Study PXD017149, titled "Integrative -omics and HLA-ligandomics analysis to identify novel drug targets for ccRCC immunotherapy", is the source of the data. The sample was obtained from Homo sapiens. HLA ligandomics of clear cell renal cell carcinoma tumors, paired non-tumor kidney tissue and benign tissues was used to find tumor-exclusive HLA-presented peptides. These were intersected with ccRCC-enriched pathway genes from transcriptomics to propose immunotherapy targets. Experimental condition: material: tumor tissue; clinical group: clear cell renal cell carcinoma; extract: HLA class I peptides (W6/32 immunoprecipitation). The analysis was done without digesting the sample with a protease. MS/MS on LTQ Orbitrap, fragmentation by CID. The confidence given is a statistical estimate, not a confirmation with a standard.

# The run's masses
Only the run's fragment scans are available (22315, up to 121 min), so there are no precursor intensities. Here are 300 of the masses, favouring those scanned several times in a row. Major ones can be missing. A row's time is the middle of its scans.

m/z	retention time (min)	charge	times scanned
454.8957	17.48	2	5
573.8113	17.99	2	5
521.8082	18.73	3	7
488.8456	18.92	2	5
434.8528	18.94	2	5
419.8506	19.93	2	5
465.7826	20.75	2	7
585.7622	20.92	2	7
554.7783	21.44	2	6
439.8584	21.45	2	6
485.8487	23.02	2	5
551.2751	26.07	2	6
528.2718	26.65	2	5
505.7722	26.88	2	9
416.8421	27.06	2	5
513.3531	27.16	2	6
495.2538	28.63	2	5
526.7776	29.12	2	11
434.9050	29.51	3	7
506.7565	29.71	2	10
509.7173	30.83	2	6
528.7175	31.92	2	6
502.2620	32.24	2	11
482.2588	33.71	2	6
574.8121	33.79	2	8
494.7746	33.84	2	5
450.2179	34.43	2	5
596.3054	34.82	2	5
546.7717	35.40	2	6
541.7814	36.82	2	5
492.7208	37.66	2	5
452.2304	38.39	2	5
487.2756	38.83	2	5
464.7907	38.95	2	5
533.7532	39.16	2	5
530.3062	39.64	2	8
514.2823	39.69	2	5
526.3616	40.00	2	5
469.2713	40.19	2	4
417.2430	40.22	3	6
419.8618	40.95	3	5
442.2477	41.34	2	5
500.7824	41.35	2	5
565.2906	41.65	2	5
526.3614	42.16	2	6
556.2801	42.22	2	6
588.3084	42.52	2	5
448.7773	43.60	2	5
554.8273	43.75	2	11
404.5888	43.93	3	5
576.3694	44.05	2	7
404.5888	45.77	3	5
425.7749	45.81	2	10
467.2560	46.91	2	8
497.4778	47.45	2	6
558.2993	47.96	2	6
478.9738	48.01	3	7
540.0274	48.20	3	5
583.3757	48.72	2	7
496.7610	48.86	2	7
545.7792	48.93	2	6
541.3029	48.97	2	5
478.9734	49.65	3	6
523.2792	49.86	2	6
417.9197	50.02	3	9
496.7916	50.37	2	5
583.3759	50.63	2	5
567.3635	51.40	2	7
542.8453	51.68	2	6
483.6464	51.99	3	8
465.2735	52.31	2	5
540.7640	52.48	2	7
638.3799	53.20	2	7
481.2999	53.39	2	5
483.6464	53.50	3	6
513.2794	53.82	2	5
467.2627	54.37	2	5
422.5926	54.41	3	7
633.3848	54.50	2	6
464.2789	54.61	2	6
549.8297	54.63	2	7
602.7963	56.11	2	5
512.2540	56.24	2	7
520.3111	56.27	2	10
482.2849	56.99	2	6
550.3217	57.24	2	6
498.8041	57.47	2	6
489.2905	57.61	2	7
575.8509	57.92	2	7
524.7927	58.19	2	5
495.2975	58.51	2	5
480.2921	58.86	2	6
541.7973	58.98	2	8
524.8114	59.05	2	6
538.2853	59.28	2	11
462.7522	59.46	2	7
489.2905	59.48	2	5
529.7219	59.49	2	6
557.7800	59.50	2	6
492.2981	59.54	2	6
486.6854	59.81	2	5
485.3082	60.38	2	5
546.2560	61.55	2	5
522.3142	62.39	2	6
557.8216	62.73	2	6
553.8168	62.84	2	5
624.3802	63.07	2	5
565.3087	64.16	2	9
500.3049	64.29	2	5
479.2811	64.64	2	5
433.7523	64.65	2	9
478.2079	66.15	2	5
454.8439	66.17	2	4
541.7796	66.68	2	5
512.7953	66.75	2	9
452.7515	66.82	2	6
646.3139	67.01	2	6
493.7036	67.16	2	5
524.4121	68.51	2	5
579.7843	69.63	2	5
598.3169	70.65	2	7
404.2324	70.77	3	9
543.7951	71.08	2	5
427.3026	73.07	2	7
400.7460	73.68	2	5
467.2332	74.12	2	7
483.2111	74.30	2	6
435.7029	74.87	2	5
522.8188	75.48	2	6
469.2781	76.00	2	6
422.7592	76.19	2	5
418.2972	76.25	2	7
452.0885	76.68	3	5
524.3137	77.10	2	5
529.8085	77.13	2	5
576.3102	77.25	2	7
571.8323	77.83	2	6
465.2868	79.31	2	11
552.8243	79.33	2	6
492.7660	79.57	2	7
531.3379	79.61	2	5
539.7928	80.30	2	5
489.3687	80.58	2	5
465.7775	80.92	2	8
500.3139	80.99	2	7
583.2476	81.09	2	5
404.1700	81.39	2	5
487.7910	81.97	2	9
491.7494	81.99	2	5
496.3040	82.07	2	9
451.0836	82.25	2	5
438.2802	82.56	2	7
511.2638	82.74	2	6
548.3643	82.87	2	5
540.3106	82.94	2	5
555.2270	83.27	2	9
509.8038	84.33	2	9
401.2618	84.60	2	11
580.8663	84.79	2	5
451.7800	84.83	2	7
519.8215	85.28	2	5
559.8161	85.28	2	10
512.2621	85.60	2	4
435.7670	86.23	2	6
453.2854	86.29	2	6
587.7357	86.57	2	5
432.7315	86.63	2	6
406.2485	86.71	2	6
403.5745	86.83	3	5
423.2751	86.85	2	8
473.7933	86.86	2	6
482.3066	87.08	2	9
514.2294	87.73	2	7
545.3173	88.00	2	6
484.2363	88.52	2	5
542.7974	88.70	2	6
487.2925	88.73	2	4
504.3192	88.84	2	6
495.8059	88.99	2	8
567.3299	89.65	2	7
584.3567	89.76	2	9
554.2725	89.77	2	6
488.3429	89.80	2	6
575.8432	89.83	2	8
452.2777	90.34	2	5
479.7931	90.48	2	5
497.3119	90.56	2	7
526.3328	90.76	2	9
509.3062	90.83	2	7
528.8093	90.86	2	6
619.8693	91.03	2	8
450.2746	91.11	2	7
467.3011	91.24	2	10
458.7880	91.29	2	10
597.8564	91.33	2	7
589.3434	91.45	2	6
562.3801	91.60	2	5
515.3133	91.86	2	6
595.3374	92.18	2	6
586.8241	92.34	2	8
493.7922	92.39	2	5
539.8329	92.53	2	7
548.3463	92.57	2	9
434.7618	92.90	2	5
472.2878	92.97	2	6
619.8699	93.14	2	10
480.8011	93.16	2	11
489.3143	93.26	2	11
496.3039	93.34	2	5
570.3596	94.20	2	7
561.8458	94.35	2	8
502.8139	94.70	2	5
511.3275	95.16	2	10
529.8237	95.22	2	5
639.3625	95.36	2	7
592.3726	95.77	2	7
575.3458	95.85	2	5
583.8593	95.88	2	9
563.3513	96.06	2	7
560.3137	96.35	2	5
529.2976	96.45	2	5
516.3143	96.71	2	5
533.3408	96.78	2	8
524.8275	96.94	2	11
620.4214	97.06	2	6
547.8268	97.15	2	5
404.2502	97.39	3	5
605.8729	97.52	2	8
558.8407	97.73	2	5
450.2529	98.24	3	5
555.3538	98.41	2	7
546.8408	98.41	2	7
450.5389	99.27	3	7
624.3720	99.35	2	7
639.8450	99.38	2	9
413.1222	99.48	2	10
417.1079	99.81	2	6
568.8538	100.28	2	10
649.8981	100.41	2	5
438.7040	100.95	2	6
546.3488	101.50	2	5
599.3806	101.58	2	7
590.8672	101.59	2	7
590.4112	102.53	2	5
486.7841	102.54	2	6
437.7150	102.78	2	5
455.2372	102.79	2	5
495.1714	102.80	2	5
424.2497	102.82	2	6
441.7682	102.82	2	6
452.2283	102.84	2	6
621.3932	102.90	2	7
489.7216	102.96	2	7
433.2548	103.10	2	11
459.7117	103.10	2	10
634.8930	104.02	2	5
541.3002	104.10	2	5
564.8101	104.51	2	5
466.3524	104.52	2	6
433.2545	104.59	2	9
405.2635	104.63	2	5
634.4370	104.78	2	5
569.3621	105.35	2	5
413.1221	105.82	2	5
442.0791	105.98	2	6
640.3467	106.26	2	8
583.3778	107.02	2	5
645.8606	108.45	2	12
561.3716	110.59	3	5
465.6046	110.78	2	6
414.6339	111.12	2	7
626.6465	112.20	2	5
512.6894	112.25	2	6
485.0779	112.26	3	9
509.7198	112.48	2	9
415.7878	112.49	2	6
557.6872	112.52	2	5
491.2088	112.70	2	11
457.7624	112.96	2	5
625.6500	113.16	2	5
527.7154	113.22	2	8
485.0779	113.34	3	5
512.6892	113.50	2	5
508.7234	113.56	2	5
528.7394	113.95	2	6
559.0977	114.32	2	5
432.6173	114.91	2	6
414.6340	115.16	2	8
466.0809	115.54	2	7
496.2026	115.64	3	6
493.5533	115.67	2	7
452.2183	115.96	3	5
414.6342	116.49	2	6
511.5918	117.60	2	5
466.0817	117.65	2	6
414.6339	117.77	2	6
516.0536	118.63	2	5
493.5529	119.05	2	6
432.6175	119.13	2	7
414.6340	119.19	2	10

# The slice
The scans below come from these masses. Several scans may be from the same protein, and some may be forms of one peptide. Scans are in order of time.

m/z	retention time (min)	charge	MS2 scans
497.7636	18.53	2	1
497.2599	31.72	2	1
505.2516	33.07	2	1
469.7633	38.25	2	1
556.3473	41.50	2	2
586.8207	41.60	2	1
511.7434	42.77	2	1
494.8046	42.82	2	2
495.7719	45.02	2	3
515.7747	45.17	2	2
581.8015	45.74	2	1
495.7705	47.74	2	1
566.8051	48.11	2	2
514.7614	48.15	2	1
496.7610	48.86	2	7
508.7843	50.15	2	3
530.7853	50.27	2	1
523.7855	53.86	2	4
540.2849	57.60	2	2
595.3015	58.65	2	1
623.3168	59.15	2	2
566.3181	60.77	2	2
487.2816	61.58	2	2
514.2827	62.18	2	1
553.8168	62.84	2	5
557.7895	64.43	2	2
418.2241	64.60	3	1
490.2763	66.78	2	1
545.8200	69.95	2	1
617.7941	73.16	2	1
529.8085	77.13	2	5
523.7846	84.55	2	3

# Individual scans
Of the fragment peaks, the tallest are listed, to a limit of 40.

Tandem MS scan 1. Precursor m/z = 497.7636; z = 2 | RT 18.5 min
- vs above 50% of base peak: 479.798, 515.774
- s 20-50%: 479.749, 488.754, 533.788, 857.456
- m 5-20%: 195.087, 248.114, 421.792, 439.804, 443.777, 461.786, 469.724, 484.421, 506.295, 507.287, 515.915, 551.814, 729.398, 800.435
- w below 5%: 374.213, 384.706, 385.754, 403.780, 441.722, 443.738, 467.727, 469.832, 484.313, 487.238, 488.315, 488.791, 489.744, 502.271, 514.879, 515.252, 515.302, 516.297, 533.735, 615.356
First choice: HGANIQQAR
P(correct): 99%
Could also be: nothing close
Peak annotations:
y3: 374.21
y4: 502.27
y5: 615.36
y6: 729.40
y7: 800.44
y8: 857.46
b2: 195.09
b3-H2O: 248.11
precursor-H2O 2+: 488.75

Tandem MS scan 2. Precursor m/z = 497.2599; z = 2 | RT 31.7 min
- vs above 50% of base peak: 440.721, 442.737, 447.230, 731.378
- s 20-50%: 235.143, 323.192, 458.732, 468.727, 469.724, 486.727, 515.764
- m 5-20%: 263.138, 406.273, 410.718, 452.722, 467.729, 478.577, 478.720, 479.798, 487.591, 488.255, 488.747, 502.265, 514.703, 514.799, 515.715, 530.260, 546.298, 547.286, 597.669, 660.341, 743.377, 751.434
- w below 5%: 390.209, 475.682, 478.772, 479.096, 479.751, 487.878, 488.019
First choice: YVANVGTNR
P(correct): 99%
Could also be: nothing close
Peak annotations:
y3: 390.21
y4: 447.23
y5: 546.30
y6: 660.34
y7: 731.38
b2: 263.14
b5: 547.29
b5-NH3: 530.26
a2: 235.14
precursor-H2O 2+: 488.26
precursor-NH3 2+: 488.75

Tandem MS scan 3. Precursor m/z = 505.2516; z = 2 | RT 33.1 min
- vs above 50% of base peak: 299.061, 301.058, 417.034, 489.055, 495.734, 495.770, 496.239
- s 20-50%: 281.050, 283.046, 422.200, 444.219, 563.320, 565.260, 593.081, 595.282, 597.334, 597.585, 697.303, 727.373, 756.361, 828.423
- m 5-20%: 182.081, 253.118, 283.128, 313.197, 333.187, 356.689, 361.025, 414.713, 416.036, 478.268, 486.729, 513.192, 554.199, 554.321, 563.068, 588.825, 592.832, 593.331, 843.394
First choice: GVRPSTETY
P(correct): 90%
Could also be: nothing close
Peak annotations:
y1: 182.08
y2: 283.13
y6: 697.30
b3: 313.20
b7: 727.37
b8: 828.42
b8 2+: 414.71

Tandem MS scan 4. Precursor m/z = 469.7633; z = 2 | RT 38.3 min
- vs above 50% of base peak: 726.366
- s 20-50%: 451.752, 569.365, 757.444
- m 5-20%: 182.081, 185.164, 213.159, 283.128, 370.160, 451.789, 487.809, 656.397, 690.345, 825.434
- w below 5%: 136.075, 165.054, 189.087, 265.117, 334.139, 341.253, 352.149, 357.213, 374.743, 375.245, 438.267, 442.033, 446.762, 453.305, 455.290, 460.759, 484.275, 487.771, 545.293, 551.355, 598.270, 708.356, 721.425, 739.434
First choice: IVKEVSTY
P(correct): 99%
Could also be: nothing close
Peak annotations:
y1: 182.08
y2: 283.13
y3: 370.16
y5: 598.27
y6: 726.37
y7: 825.43
b2: 213.16
b3: 341.25
b5: 569.37
b6: 656.40
b7: 757.44
y2-H2O: 265.12
y3-H2O: 352.15
y6-H2O: 708.36
b5-H2O: 551.36
b7-H2O: 739.43
a2: 185.16
precursor-H2O 2+: 460.76
int(ST): 189.09
int(VKE): 357.21
immonium Y: 136.08

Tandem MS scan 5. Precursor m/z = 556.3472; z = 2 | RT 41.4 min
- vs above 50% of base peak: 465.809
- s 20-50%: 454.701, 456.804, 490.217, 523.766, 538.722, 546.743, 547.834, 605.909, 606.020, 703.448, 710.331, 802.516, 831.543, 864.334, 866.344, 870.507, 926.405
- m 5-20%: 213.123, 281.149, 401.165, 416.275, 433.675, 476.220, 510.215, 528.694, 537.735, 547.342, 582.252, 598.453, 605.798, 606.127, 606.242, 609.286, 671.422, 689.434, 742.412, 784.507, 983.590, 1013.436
First choice: KIKSFVKVY
P(correct): 99%
Could also be: nothing close
Peak annotations:
y2: 281.15
y6: 742.41
y7: 870.51
y8: 983.59
b6: 703.45
b7: 831.54
b7 2+: 416.28
b8 2+: 465.81
b8-H2O 2+: 456.80
precursor-H2O 2+: 547.34
precursor-NH3 2+: 547.83

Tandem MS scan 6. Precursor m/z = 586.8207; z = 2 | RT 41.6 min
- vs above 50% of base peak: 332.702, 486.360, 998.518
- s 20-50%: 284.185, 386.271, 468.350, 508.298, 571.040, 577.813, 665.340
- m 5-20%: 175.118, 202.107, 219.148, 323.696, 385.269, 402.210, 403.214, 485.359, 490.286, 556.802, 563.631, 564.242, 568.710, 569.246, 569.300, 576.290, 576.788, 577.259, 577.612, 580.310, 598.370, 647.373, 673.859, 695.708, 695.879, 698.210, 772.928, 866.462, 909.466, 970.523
First choice: FVFDRPVHR
P(correct): 90%
Could also be: nothing close
Peak annotations:
y1: 175.12
y4: 508.30
y5 2+: 332.70
b5: 665.34
b8: 998.52
y4-H2O: 490.29
y5-NH3: 647.37
y7-NH3: 909.47
a2: 219.15
a8: 970.52
precursor-H2O 2+: 577.81

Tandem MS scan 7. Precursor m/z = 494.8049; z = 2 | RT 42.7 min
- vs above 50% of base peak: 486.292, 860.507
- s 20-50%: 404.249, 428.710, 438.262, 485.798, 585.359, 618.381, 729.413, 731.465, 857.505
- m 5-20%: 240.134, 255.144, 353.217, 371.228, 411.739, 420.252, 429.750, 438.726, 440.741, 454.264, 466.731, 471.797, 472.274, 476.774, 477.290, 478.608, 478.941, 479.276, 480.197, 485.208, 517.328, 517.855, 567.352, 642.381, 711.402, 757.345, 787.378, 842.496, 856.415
First choice: KELTIGSKL
P(correct): 99%
Could also be: nothing close
Peak annotations:
y4: 404.25
y5: 517.33
y6: 618.38
y7: 731.47
y8: 860.51
b3: 371.23
b4: 472.27
b5: 585.36
b6: 642.38
b7: 729.41
b8: 857.51
y8-H2O: 842.50
b2-H2O: 240.13
b3-H2O: 353.22
b4-H2O: 454.26
b5-H2O: 567.35
b7-H2O: 711.40
b8-H2O 2+: 420.25
precursor-H2O 2+: 485.80
precursor-NH3 2+: 486.29

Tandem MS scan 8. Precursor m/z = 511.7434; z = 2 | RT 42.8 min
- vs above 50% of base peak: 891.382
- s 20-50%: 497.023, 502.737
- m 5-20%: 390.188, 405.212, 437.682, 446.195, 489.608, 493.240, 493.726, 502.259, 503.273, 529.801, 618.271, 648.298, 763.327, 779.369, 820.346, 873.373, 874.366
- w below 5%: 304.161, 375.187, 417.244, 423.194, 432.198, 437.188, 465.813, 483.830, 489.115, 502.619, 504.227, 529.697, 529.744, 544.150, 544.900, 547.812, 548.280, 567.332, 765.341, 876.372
First choice: KEFNEDGAL
P(correct): 99%
Could also be: nothing close
Peak annotations:
y4: 375.19
y5: 504.23
y6: 618.27
y7: 765.34
b3: 405.21
b5: 648.30
b6: 763.33
b7: 820.35
b8: 891.38
b8 2+: 446.20
y8-H2O: 876.37
b8-H2O: 873.37
b8-H2O 2+: 437.19
b8-NH3 2+: 437.68
precursor-H2O 2+: 502.74

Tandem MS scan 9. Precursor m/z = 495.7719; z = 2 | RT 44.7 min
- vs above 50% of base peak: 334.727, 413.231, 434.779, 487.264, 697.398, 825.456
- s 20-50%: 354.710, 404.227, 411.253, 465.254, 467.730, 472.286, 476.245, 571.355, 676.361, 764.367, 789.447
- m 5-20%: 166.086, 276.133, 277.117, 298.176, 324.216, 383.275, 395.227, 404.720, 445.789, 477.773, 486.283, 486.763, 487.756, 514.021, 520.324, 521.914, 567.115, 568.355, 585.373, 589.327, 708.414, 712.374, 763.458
First choice: ILRGGAEQF
P(correct): 99%
Could also be: nothing close
Peak annotations:
y1: 166.09
y7: 764.37
b3: 383.28
b6: 568.36
b7: 697.40
b8: 825.46
b8 2+: 413.23
y2-H2O: 276.13
y2-NH3: 277.12
b8-H2O 2+: 404.23
b8-NH3 2+: 404.72
precursor-H2O 2+: 486.76

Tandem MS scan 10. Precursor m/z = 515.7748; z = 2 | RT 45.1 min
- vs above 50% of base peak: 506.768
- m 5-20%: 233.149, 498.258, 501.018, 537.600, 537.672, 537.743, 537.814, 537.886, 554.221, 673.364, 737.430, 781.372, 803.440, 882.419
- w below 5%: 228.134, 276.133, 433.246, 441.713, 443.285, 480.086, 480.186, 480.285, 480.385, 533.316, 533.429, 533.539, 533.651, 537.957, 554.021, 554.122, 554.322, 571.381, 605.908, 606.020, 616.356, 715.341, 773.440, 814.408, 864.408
First choice: QEDSKPITL
P(correct): 99%
Could also be: nothing close
Peak annotations:
y2: 233.15
y4: 443.29
y5: 571.38
y7: 773.44
b7-NH3: 781.37
b8-NH3: 882.42
b8-NH3 2+: 441.71
precursor-H2O 2+: 506.77

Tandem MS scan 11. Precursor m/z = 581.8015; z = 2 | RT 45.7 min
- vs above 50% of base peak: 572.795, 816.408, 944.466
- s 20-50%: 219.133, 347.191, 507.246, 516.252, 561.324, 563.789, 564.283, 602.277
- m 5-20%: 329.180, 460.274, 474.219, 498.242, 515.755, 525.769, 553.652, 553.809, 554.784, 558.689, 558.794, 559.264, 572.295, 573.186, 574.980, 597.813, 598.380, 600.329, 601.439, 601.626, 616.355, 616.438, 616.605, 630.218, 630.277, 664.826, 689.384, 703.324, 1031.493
First choice: KEDTQTLQSL
P(correct): 99%
Could also be: nothing close
Peak annotations:
y2: 219.13
y3: 347.19
y4: 460.27
y5: 561.32
y6: 689.38
b4: 474.22
b5: 602.28
b6: 703.32
b7: 816.41
b8: 944.47
b9: 1031.49
b9 2+: 516.25
y3-H2O: 329.18
b9-H2O 2+: 507.25
precursor-H2O 2+: 572.80

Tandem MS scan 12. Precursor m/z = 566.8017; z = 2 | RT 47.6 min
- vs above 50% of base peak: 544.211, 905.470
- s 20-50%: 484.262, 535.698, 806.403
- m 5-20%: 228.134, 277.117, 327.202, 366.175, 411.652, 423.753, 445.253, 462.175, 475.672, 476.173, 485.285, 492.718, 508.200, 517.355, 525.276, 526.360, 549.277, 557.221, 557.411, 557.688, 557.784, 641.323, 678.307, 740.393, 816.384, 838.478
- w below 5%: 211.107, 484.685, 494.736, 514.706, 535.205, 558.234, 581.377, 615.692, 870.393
First choice: VQVKGPTQEF
P(correct): 99%
Could also be: nothing close
Peak annotations:
y6: 678.31
y7: 806.40
y8: 905.47
b2: 228.13
b3: 327.20
b8: 838.48
b9 2+: 484.26
y2-H2O: 277.12
b2-NH3: 211.11

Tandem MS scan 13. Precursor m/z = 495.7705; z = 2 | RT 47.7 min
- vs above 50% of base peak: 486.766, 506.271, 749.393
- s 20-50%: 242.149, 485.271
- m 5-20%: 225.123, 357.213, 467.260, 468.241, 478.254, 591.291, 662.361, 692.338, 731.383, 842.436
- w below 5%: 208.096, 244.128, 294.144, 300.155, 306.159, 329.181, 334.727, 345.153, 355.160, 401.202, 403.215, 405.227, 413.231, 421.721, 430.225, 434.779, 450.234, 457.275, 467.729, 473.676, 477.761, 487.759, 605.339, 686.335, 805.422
First choice: LQSGVPSRF
P(correct): 99%
Could also be: nothing close
Peak annotations:
y4: 506.27
y5: 605.34
y6: 662.36
y7: 749.39
b2: 242.15
b3: 329.18
b5: 485.27
b8 2+: 413.23
y7-H2O: 731.38
y8-H2O 2+: 430.23
b2-NH3: 225.12
b5-H2O: 467.26
b5-NH3: 468.24
a5: 457.28
precursor-H2O 2+: 486.77
int(SGV): 244.13
Probably co-isolated: GEITGEVRM, charge 2, m/z 496.25; its peaks: b3 300.16, y2 306.16, b4 401.20, y3 405.23, y5 591.29, b7 686.34, y6 692.34, y7 805.42, b8 842.44

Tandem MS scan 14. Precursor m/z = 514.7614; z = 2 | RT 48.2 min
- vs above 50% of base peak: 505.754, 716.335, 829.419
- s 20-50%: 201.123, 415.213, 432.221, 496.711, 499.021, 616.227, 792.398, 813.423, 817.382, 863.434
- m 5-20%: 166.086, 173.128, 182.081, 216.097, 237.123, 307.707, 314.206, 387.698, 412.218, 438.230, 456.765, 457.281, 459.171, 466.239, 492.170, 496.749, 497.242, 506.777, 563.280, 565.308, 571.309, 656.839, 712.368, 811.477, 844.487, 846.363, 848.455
First choice: SQTFVNPHV
P(correct): 99%
Could also be: nothing close
Peak annotations:
y4: 466.24
y5: 565.31
y6: 712.37
y7: 813.42
b2: 216.10
b5: 563.28
precursor-H2O 2+: 505.75

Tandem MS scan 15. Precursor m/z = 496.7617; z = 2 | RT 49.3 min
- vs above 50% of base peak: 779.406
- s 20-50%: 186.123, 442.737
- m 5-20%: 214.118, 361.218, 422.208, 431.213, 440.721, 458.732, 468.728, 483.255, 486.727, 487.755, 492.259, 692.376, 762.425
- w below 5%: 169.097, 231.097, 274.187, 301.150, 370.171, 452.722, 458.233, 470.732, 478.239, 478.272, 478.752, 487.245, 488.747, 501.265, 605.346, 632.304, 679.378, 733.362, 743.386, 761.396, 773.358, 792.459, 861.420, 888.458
First choice: NVSSIMSVR
P(correct): 99%
Could also be: nothing close
Peak annotations:
y2: 274.19
y3: 361.22
y4: 492.26
y5: 605.35
y6: 692.38
y7: 779.41
b2: 214.12
b3: 301.15
b5: 501.27
b6: 632.30
y7-H2O: 761.40
b4-H2O: 370.17
b5-H2O: 483.26
a2: 186.12
precursor-H2O 2+: 487.76
Probably co-isolated: TEARFGAQL, charge 2, m/z 496.76; its peaks: b2 231.10, b4 458.23, b7 733.36, y7 762.43, b8 861.42

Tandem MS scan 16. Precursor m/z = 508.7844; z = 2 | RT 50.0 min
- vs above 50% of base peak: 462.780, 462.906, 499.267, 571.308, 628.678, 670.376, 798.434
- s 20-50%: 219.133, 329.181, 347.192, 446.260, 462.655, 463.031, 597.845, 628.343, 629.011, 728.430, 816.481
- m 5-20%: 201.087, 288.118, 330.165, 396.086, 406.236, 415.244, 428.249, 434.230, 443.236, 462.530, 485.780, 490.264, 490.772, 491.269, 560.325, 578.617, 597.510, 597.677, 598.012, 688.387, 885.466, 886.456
First choice: AEKELVQSL
P(correct): 99%
Could also be: nothing close
Peak annotations:
y2: 219.13
y3: 347.19
y4: 446.26
y6: 688.39
y7: 816.48
b2: 201.09
b3: 329.18
b5: 571.31
b6: 670.38
b7: 798.43
b8: 885.47
b8 2+: 443.24
y3-NH3: 330.17
y4-H2O: 428.25
b8-H2O 2+: 434.23

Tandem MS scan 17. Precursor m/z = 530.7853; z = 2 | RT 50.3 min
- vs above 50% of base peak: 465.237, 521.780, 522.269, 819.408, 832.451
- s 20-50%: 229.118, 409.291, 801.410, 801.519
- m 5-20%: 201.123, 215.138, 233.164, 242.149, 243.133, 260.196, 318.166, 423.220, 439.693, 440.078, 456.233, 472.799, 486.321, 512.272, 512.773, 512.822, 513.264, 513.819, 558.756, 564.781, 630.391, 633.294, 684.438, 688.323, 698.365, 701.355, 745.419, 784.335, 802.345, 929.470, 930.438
First choice: VESDTRIQL
P(correct): 99%
Could also be: nothing close
Peak annotations:
y5: 630.39
y6: 745.42
y7: 832.45
b2: 229.12
b6: 688.32
b7: 801.41
b8: 929.47
b8 2+: 465.24
y2-H2O: 242.15
y2-NH3: 243.13
b8-H2O 2+: 456.23
a2: 201.12
precursor-H2O 2+: 521.78
precursor-NH3 2+: 522.27

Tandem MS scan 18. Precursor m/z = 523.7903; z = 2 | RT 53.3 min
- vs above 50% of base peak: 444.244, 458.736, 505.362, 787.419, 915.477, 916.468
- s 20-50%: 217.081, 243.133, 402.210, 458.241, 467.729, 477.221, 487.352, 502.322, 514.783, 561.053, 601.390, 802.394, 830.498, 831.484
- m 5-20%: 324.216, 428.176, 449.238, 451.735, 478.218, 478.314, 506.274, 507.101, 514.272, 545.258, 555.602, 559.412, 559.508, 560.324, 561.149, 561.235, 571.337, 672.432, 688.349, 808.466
First choice: SESAAVKEIL
P(correct): 99%
Could also be: nothing close
Peak annotations:
y4: 502.32
y5: 601.39
y6: 672.43
y8: 830.50
b2: 217.08
b6: 545.26
b8: 802.39
b9: 915.48
b9 2+: 458.24
b5-H2O: 428.18
b9-H2O 2+: 449.24
precursor-H2O 2+: 514.78

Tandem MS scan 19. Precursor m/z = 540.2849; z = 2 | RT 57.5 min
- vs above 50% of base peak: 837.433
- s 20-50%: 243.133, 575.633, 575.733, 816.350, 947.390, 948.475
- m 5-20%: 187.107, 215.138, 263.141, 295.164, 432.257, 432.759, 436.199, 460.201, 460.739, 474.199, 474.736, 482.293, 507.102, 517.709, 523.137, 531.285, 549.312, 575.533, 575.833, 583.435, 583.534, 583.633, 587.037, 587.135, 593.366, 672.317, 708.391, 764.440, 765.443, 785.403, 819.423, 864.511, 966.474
First choice: IEEDGKLYL
P(correct): 50%
Could also be: LEEDGKLYL (50%)
The sequence fits with Ile and with Leu.
Peak annotations for the first candidate:
y2: 295.16
y5: 593.37
y6: 708.39
y7: 837.43
y8: 966.47
b2: 243.13
b6: 672.32
b7: 785.40
b8 2+: 474.74
y7-H2O: 819.42
a2: 215.14

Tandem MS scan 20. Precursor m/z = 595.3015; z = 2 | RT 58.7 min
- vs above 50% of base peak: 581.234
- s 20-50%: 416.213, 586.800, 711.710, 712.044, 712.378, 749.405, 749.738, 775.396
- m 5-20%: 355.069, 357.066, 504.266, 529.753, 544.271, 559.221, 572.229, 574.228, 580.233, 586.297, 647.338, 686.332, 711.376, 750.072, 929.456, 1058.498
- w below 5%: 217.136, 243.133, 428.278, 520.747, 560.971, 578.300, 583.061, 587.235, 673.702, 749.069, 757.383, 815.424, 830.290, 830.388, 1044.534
First choice: KEEEGLGSVEL
P(correct): 90%
Could also be: nothing close
Peak annotations:
y5: 504.27
b6: 686.33
b8: 830.39
b9: 929.46
b10: 1058.50
b10 2+: 529.75
y2-H2O: 243.13
b10-H2O 2+: 520.75
precursor-H2O 2+: 586.30

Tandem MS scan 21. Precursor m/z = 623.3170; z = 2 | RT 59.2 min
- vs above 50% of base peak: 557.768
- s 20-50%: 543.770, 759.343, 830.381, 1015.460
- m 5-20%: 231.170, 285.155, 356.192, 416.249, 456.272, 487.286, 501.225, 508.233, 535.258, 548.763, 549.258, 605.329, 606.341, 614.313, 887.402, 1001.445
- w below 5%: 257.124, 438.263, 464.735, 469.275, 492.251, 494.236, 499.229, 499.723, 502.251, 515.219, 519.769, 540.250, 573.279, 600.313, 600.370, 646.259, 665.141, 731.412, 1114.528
First choice: GEDGRMIAGQVL
P(correct): 99%
Could also be: nothing close
Peak annotations:
y2: 231.17
y4: 416.25
y5: 487.29
y6: 600.37
y7: 731.41
b5: 515.22
b6: 646.26
b7: 759.34
b8: 830.38
b9: 887.40
b10: 1015.46
b10 2+: 508.23
b11: 1114.53
b11 2+: 557.77
b10-H2O 2+: 499.23
b10-NH3 2+: 499.72
b11-H2O 2+: 548.76
b11-NH3 2+: 549.26
precursor-H2O 2+: 614.31
int(AGQ): 257.12
int(GQV): 285.16
int(AGQV): 356.19

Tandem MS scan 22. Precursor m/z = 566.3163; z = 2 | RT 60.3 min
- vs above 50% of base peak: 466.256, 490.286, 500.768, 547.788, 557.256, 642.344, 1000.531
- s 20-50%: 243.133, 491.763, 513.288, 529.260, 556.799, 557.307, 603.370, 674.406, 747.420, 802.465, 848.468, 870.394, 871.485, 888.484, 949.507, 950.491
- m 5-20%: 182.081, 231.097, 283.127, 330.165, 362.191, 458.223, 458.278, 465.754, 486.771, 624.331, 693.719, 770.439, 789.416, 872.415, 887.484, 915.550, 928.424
First choice: SELQAIKTEL
P(correct): 99%
Could also be: nothing close
Peak annotations:
y3: 362.19
y4: 490.29
y5: 603.37
y6: 674.41
y7: 802.47
y8: 915.55
y8 2+: 458.28
b3: 330.17
b4: 458.22
b5: 529.26
b6: 642.34
b7: 770.44
b8: 871.49
b9: 1000.53
b9 2+: 500.77
y2-H2O: 243.13
b6-H2O: 624.33
b9-H2O 2+: 491.76
precursor-H2O 2+: 557.31
int(TE): 231.10

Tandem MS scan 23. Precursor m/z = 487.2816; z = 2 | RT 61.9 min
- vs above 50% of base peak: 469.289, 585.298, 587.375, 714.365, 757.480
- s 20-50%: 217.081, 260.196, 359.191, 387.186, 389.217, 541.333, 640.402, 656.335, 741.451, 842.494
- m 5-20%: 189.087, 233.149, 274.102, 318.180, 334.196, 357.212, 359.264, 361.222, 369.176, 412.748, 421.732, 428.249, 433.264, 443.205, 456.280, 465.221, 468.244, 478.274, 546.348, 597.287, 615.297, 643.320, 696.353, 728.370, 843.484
First choice: SEGIVEVKL
P(correct): 99%
Could also be: nothing close
Peak annotations:
y2: 260.20
y3: 359.26
y5: 587.38
y7: 757.48
b2: 217.08
b3: 274.10
b4: 387.19
b6: 615.30
b7: 714.37
b8 2+: 421.73
b4-H2O: 369.18
b5-H2O: 468.24
b6-H2O: 597.29
b7-H2O: 696.35
a2: 189.09
a4: 359.19
precursor-H2O 2+: 478.27
int(EVK): 357.21
int(VEVK): 456.28
Probably co-isolated: KLGEIVTTI, charge 2, m/z 487.30; its peaks: y2 233.15, y3 334.20, b4 428.25, y4 433.26, b5 541.33, y5 546.35, b6 640.40, b7 741.45, b8 842.49

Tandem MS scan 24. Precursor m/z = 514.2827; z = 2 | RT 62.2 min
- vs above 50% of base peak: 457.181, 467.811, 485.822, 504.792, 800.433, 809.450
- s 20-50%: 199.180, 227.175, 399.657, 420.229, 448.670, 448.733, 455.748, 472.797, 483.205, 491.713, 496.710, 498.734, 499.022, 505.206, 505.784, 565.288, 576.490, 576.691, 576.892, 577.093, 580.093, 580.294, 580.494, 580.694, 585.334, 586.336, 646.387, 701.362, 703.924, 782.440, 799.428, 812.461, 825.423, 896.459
First choice: FAYSSRIAI
P(correct): 90%
Could also be: nothing close
Peak annotations:
y6: 646.39
y7: 809.45
b7: 825.42
b8: 896.46
b8 2+: 448.73

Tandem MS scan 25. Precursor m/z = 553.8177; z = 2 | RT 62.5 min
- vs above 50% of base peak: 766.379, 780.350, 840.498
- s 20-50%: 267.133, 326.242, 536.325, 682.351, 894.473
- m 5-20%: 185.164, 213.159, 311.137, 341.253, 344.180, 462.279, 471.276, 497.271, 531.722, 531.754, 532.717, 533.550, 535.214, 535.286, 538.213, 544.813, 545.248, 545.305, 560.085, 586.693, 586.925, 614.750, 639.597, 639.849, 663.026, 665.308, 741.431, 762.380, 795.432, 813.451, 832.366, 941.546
First choice: VLKPGM[Oxidation]VVTF
P(correct): 85%
Could also be: VLKP[Oxidation]GMVVTF (10%)
The site of the modification is ambiguous.
Peak annotations for the first candidate:
y2: 267.13
y7: 766.38
y8: 894.47
b2: 213.16
b3: 341.25
b7: 741.43
b8: 840.50
b9: 941.55
b9 2+: 471.28
a2: 185.16
precursor-H2O 2+: 544.81
precursor-NH3 2+: 545.31

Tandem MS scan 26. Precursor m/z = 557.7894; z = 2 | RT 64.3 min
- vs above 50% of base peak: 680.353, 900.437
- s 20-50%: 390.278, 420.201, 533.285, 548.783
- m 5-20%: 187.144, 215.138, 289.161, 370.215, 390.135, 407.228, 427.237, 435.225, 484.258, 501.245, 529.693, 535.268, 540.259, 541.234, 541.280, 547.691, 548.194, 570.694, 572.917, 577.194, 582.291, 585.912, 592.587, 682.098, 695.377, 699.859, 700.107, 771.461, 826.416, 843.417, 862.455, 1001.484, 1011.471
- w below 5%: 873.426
First choice: ITGYFLMNR
P(correct): 99%
Could also be: nothing close
Peak annotations:
y2: 289.16
y3: 420.20
y4: 533.29
y5: 680.35
y6: 843.42
y7: 900.44
y8: 1001.48
y8 2+: 501.25
b2: 215.14
b4: 435.23
b5: 582.29
b6: 695.38
b7: 826.42
a2: 187.14
a4: 407.23
precursor-H2O 2+: 548.78

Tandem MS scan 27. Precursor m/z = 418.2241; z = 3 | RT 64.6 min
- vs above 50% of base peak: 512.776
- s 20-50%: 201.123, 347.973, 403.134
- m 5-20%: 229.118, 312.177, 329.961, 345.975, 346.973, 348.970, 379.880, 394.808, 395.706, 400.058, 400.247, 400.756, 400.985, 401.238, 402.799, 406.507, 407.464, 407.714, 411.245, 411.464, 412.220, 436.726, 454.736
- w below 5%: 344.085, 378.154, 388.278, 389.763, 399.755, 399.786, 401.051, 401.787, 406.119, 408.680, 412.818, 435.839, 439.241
First choice: DLFRYFVHR
P(correct): 99%
Could also be: nothing close
Peak annotations:
y2: 312.18
y3: 411.25
y6 2+: 439.24
y7 2+: 512.78
y8 3+: 379.88
b2: 229.12
a2: 201.12
precursor-H2O 3+: 412.22

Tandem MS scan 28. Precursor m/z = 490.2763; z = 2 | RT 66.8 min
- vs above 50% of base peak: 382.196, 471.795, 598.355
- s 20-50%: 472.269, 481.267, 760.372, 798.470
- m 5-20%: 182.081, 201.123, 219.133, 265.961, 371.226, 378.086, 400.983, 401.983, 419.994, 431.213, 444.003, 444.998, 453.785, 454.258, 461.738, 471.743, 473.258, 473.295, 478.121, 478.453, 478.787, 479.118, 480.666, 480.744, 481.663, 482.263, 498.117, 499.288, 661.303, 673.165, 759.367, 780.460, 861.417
First choice: AVSQIVTVY
P(correct): 90%
Could also be: nothing close
Peak annotations:
y1: 182.08
y3: 382.20
y4: 481.27
b5: 499.29
b6: 598.36
b8: 798.47
b5-NH3: 482.26
b8-H2O: 780.46

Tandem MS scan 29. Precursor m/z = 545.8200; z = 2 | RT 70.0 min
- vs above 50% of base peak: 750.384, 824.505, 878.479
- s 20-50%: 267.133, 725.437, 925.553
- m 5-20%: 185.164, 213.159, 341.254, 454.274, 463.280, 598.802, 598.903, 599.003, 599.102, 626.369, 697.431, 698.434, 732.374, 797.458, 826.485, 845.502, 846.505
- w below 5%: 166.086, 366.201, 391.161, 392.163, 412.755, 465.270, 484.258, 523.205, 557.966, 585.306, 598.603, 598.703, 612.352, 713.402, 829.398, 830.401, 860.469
Compared with scan 25, this peptide measures about 16.00 Da lighter. Recurring here: scan 25's b2, b3 and y2. Moved by the same mass, divided by the ion's charge: scan 25's b7 to 725.44, b8 to 824.51, b9 to 925.55, b9 2+ to 463.28, y7 to 750.38.
First choice: VLKPGMVVTF
P(correct): 99%
Could also be: nothing close
Peak annotations:
y1: 166.09
y2: 267.13
y3: 366.20
y4: 465.27
y7: 750.38
y8: 878.48
b2: 213.16
b3: 341.25
b6: 626.37
b7: 725.44
b8: 824.51
b8 2+: 412.76
b9: 925.55
b9 2+: 463.28
y7-H2O: 732.37
y8-H2O: 860.47
b9-H2O 2+: 454.27
a2: 185.16
int(PGMVV): 484.26
int(PGMVVT): 585.31

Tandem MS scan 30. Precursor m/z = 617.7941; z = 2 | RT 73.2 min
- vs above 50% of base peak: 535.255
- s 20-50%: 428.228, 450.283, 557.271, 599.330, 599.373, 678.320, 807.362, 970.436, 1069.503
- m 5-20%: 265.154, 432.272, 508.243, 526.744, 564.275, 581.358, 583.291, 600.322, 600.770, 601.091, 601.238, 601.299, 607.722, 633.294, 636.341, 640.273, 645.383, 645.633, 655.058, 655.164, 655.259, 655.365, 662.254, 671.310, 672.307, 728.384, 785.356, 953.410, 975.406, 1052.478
First choice: IQWENNGQVF
P(correct): 99%
Could also be: nothing close
Peak annotations:
y2: 265.15
y5: 564.28
y6: 678.32
y7: 807.36
b3: 428.23
b4: 557.27
b5: 671.31
b6: 785.36
b8: 970.44
b9: 1069.50
b8-NH3: 953.41
b9-NH3: 1052.48

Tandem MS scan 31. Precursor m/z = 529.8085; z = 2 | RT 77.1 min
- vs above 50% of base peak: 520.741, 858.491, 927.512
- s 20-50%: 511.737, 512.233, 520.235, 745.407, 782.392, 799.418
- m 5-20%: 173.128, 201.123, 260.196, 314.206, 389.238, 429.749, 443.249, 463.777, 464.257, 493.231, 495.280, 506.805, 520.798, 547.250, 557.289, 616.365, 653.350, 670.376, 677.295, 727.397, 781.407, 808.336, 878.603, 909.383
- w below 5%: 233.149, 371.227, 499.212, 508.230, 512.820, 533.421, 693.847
First choice: SLLENLEKI
P(correct): 95%
Could also be: nothing close
Peak annotations:
y2: 260.20
y3: 389.24
y5: 616.37
y6: 745.41
y7: 858.49
y7 2+: 429.75
b2: 201.12
b3: 314.21
b4: 443.25
b5: 557.29
b6: 670.38
b7: 799.42
b8: 927.51
b8 2+: 464.26
y3-H2O: 371.23
y6-H2O: 727.40
b6-NH3: 653.35
b7-H2O: 781.41
b7-NH3: 782.39
a2: 173.13
precursor-H2O 2+: 520.80

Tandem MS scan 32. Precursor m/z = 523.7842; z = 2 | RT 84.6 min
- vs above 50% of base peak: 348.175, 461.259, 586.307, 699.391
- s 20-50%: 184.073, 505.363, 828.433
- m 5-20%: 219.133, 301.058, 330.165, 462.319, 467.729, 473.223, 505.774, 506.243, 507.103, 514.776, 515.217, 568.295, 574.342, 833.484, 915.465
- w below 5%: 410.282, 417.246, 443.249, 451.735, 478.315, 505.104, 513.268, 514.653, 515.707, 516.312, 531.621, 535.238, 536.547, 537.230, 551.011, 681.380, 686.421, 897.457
First choice: LETEILESL
P(correct): 99%
Could also be: nothing close
Peak annotations:
y2: 219.13
y3: 348.18
y4: 461.26
y5: 574.34
b4: 473.22
b5: 586.31
b6: 699.39
b7: 828.43
b8: 915.47
y3-H2O: 330.17
y4-H2O: 443.25
b5-H2O: 568.30
b6-H2O: 681.38
b8-H2O: 897.46
precursor-H2O 2+: 514.78
Probably co-isolated: VLFGLLREV, charge 2, m/z 523.32; its peaks: b4 417.25, y4 516.31, y6 686.42, y7 833.48

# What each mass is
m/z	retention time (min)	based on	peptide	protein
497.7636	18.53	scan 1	HGANIQQAR	FXR2 (or a close relative)
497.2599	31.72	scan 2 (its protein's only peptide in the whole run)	YVANVGTNR	TAB1 (rests on one peptide)
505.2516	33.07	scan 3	GVRPSTETY	ACAN
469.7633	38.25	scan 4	IVKEVSTY	EEF1A1 (or a close relative)
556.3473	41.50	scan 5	KIKSFVKVY	RPL27
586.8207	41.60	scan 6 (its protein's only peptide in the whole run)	FVFDRPVHR	GBP1 (rests on one peptide)
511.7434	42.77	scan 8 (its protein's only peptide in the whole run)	KEFNEDGAL	SYNCRIP (rests on one peptide)
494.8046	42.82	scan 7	KELTIGSKL	S100A6
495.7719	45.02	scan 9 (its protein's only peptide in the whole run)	ILRGGAEQF	CCT7 (rests on one peptide)
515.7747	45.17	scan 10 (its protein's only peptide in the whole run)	QEDSKPITL	NFIC (rests on one peptide)
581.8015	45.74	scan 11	KEDTQTLQSL	NES
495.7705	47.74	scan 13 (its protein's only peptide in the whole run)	LQSGVPSRF	IGKV1D-8 (or a close relative) (rests on one peptide)
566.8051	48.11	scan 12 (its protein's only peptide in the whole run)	VQVKGPTQEF	A2M (rests on one peptide)
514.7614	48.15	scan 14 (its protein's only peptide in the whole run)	SQTFVNPHV	VRK3 (rests on one peptide)
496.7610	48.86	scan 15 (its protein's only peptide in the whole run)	NVSSIMSVR	CBR1 (rests on one peptide)
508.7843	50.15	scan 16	AEKELVQSL	P4HA2
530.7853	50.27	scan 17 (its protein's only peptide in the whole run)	VESDTRIQL	PTPRF (rests on one peptide)
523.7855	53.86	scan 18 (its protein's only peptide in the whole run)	SESAAVKEIL	PARK7 (rests on one peptide)
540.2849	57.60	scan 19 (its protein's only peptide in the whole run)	IEEDGKLYL (I or L uncertain)	CPEB2 (or a close relative) (rests on one peptide)
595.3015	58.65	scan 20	KEEEGLGSVEL	ACAN
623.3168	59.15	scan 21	GEDGRMIAGQVL	HNRNPC
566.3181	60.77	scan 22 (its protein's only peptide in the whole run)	SELQAIKTEL	RALY (rests on one peptide)
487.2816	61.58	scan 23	SEGIVEVKL	CFI
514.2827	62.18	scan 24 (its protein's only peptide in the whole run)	FAYSSRIAI	KLHL25 (rests on one peptide)
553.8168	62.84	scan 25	VLKPGM[Oxidation]VVTF (site uncertain)	EEF1A1 (or a close relative)
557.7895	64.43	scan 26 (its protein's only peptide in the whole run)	ITGYFLMNR	CD34 (rests on one peptide)
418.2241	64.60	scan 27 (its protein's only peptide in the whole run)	DLFRYFVHR	MDP1 (rests on one peptide)
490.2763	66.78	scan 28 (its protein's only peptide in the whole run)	AVSQIVTVY	RNF20 (rests on one peptide)
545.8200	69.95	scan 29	VLKPGMVVTF	EEF1A1 (or a close relative)
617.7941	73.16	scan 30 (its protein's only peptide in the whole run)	IQWENNGQVF	LOX (rests on one peptide)
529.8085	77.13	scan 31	SLLENLEKI	HNRNPC (or a close relative)
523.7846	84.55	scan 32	LETEILESL	NES

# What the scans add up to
- Scans 3 and 20: 2 peptides of Aggrecan core protein (ACAN, P16112). These scans cover residues 559-567 and 1845-1855 of its 2530 residues.
- Scans 4, 25 and 29: 2 peptides of Elongation factor 1-alpha 1 (EEF1A1, P68104). These scans cover residues 170-177 and 271-280 of its 462 residues. Each could also come from a close relative.
- Scans 11 and 32: 2 peptides of Nestin (NES, P48681). These scans cover residues 619-628 and 821-829 of its 1621 residues.
- Scans 21 and 31: 2 peptides of Heterogeneous nuclear ribonucleoproteins C1/C2 (HNRNPC, P07910). These scans cover residues 69-80 and 209-217 of its 306 residues. 1 of the peptides could also come from a close relative.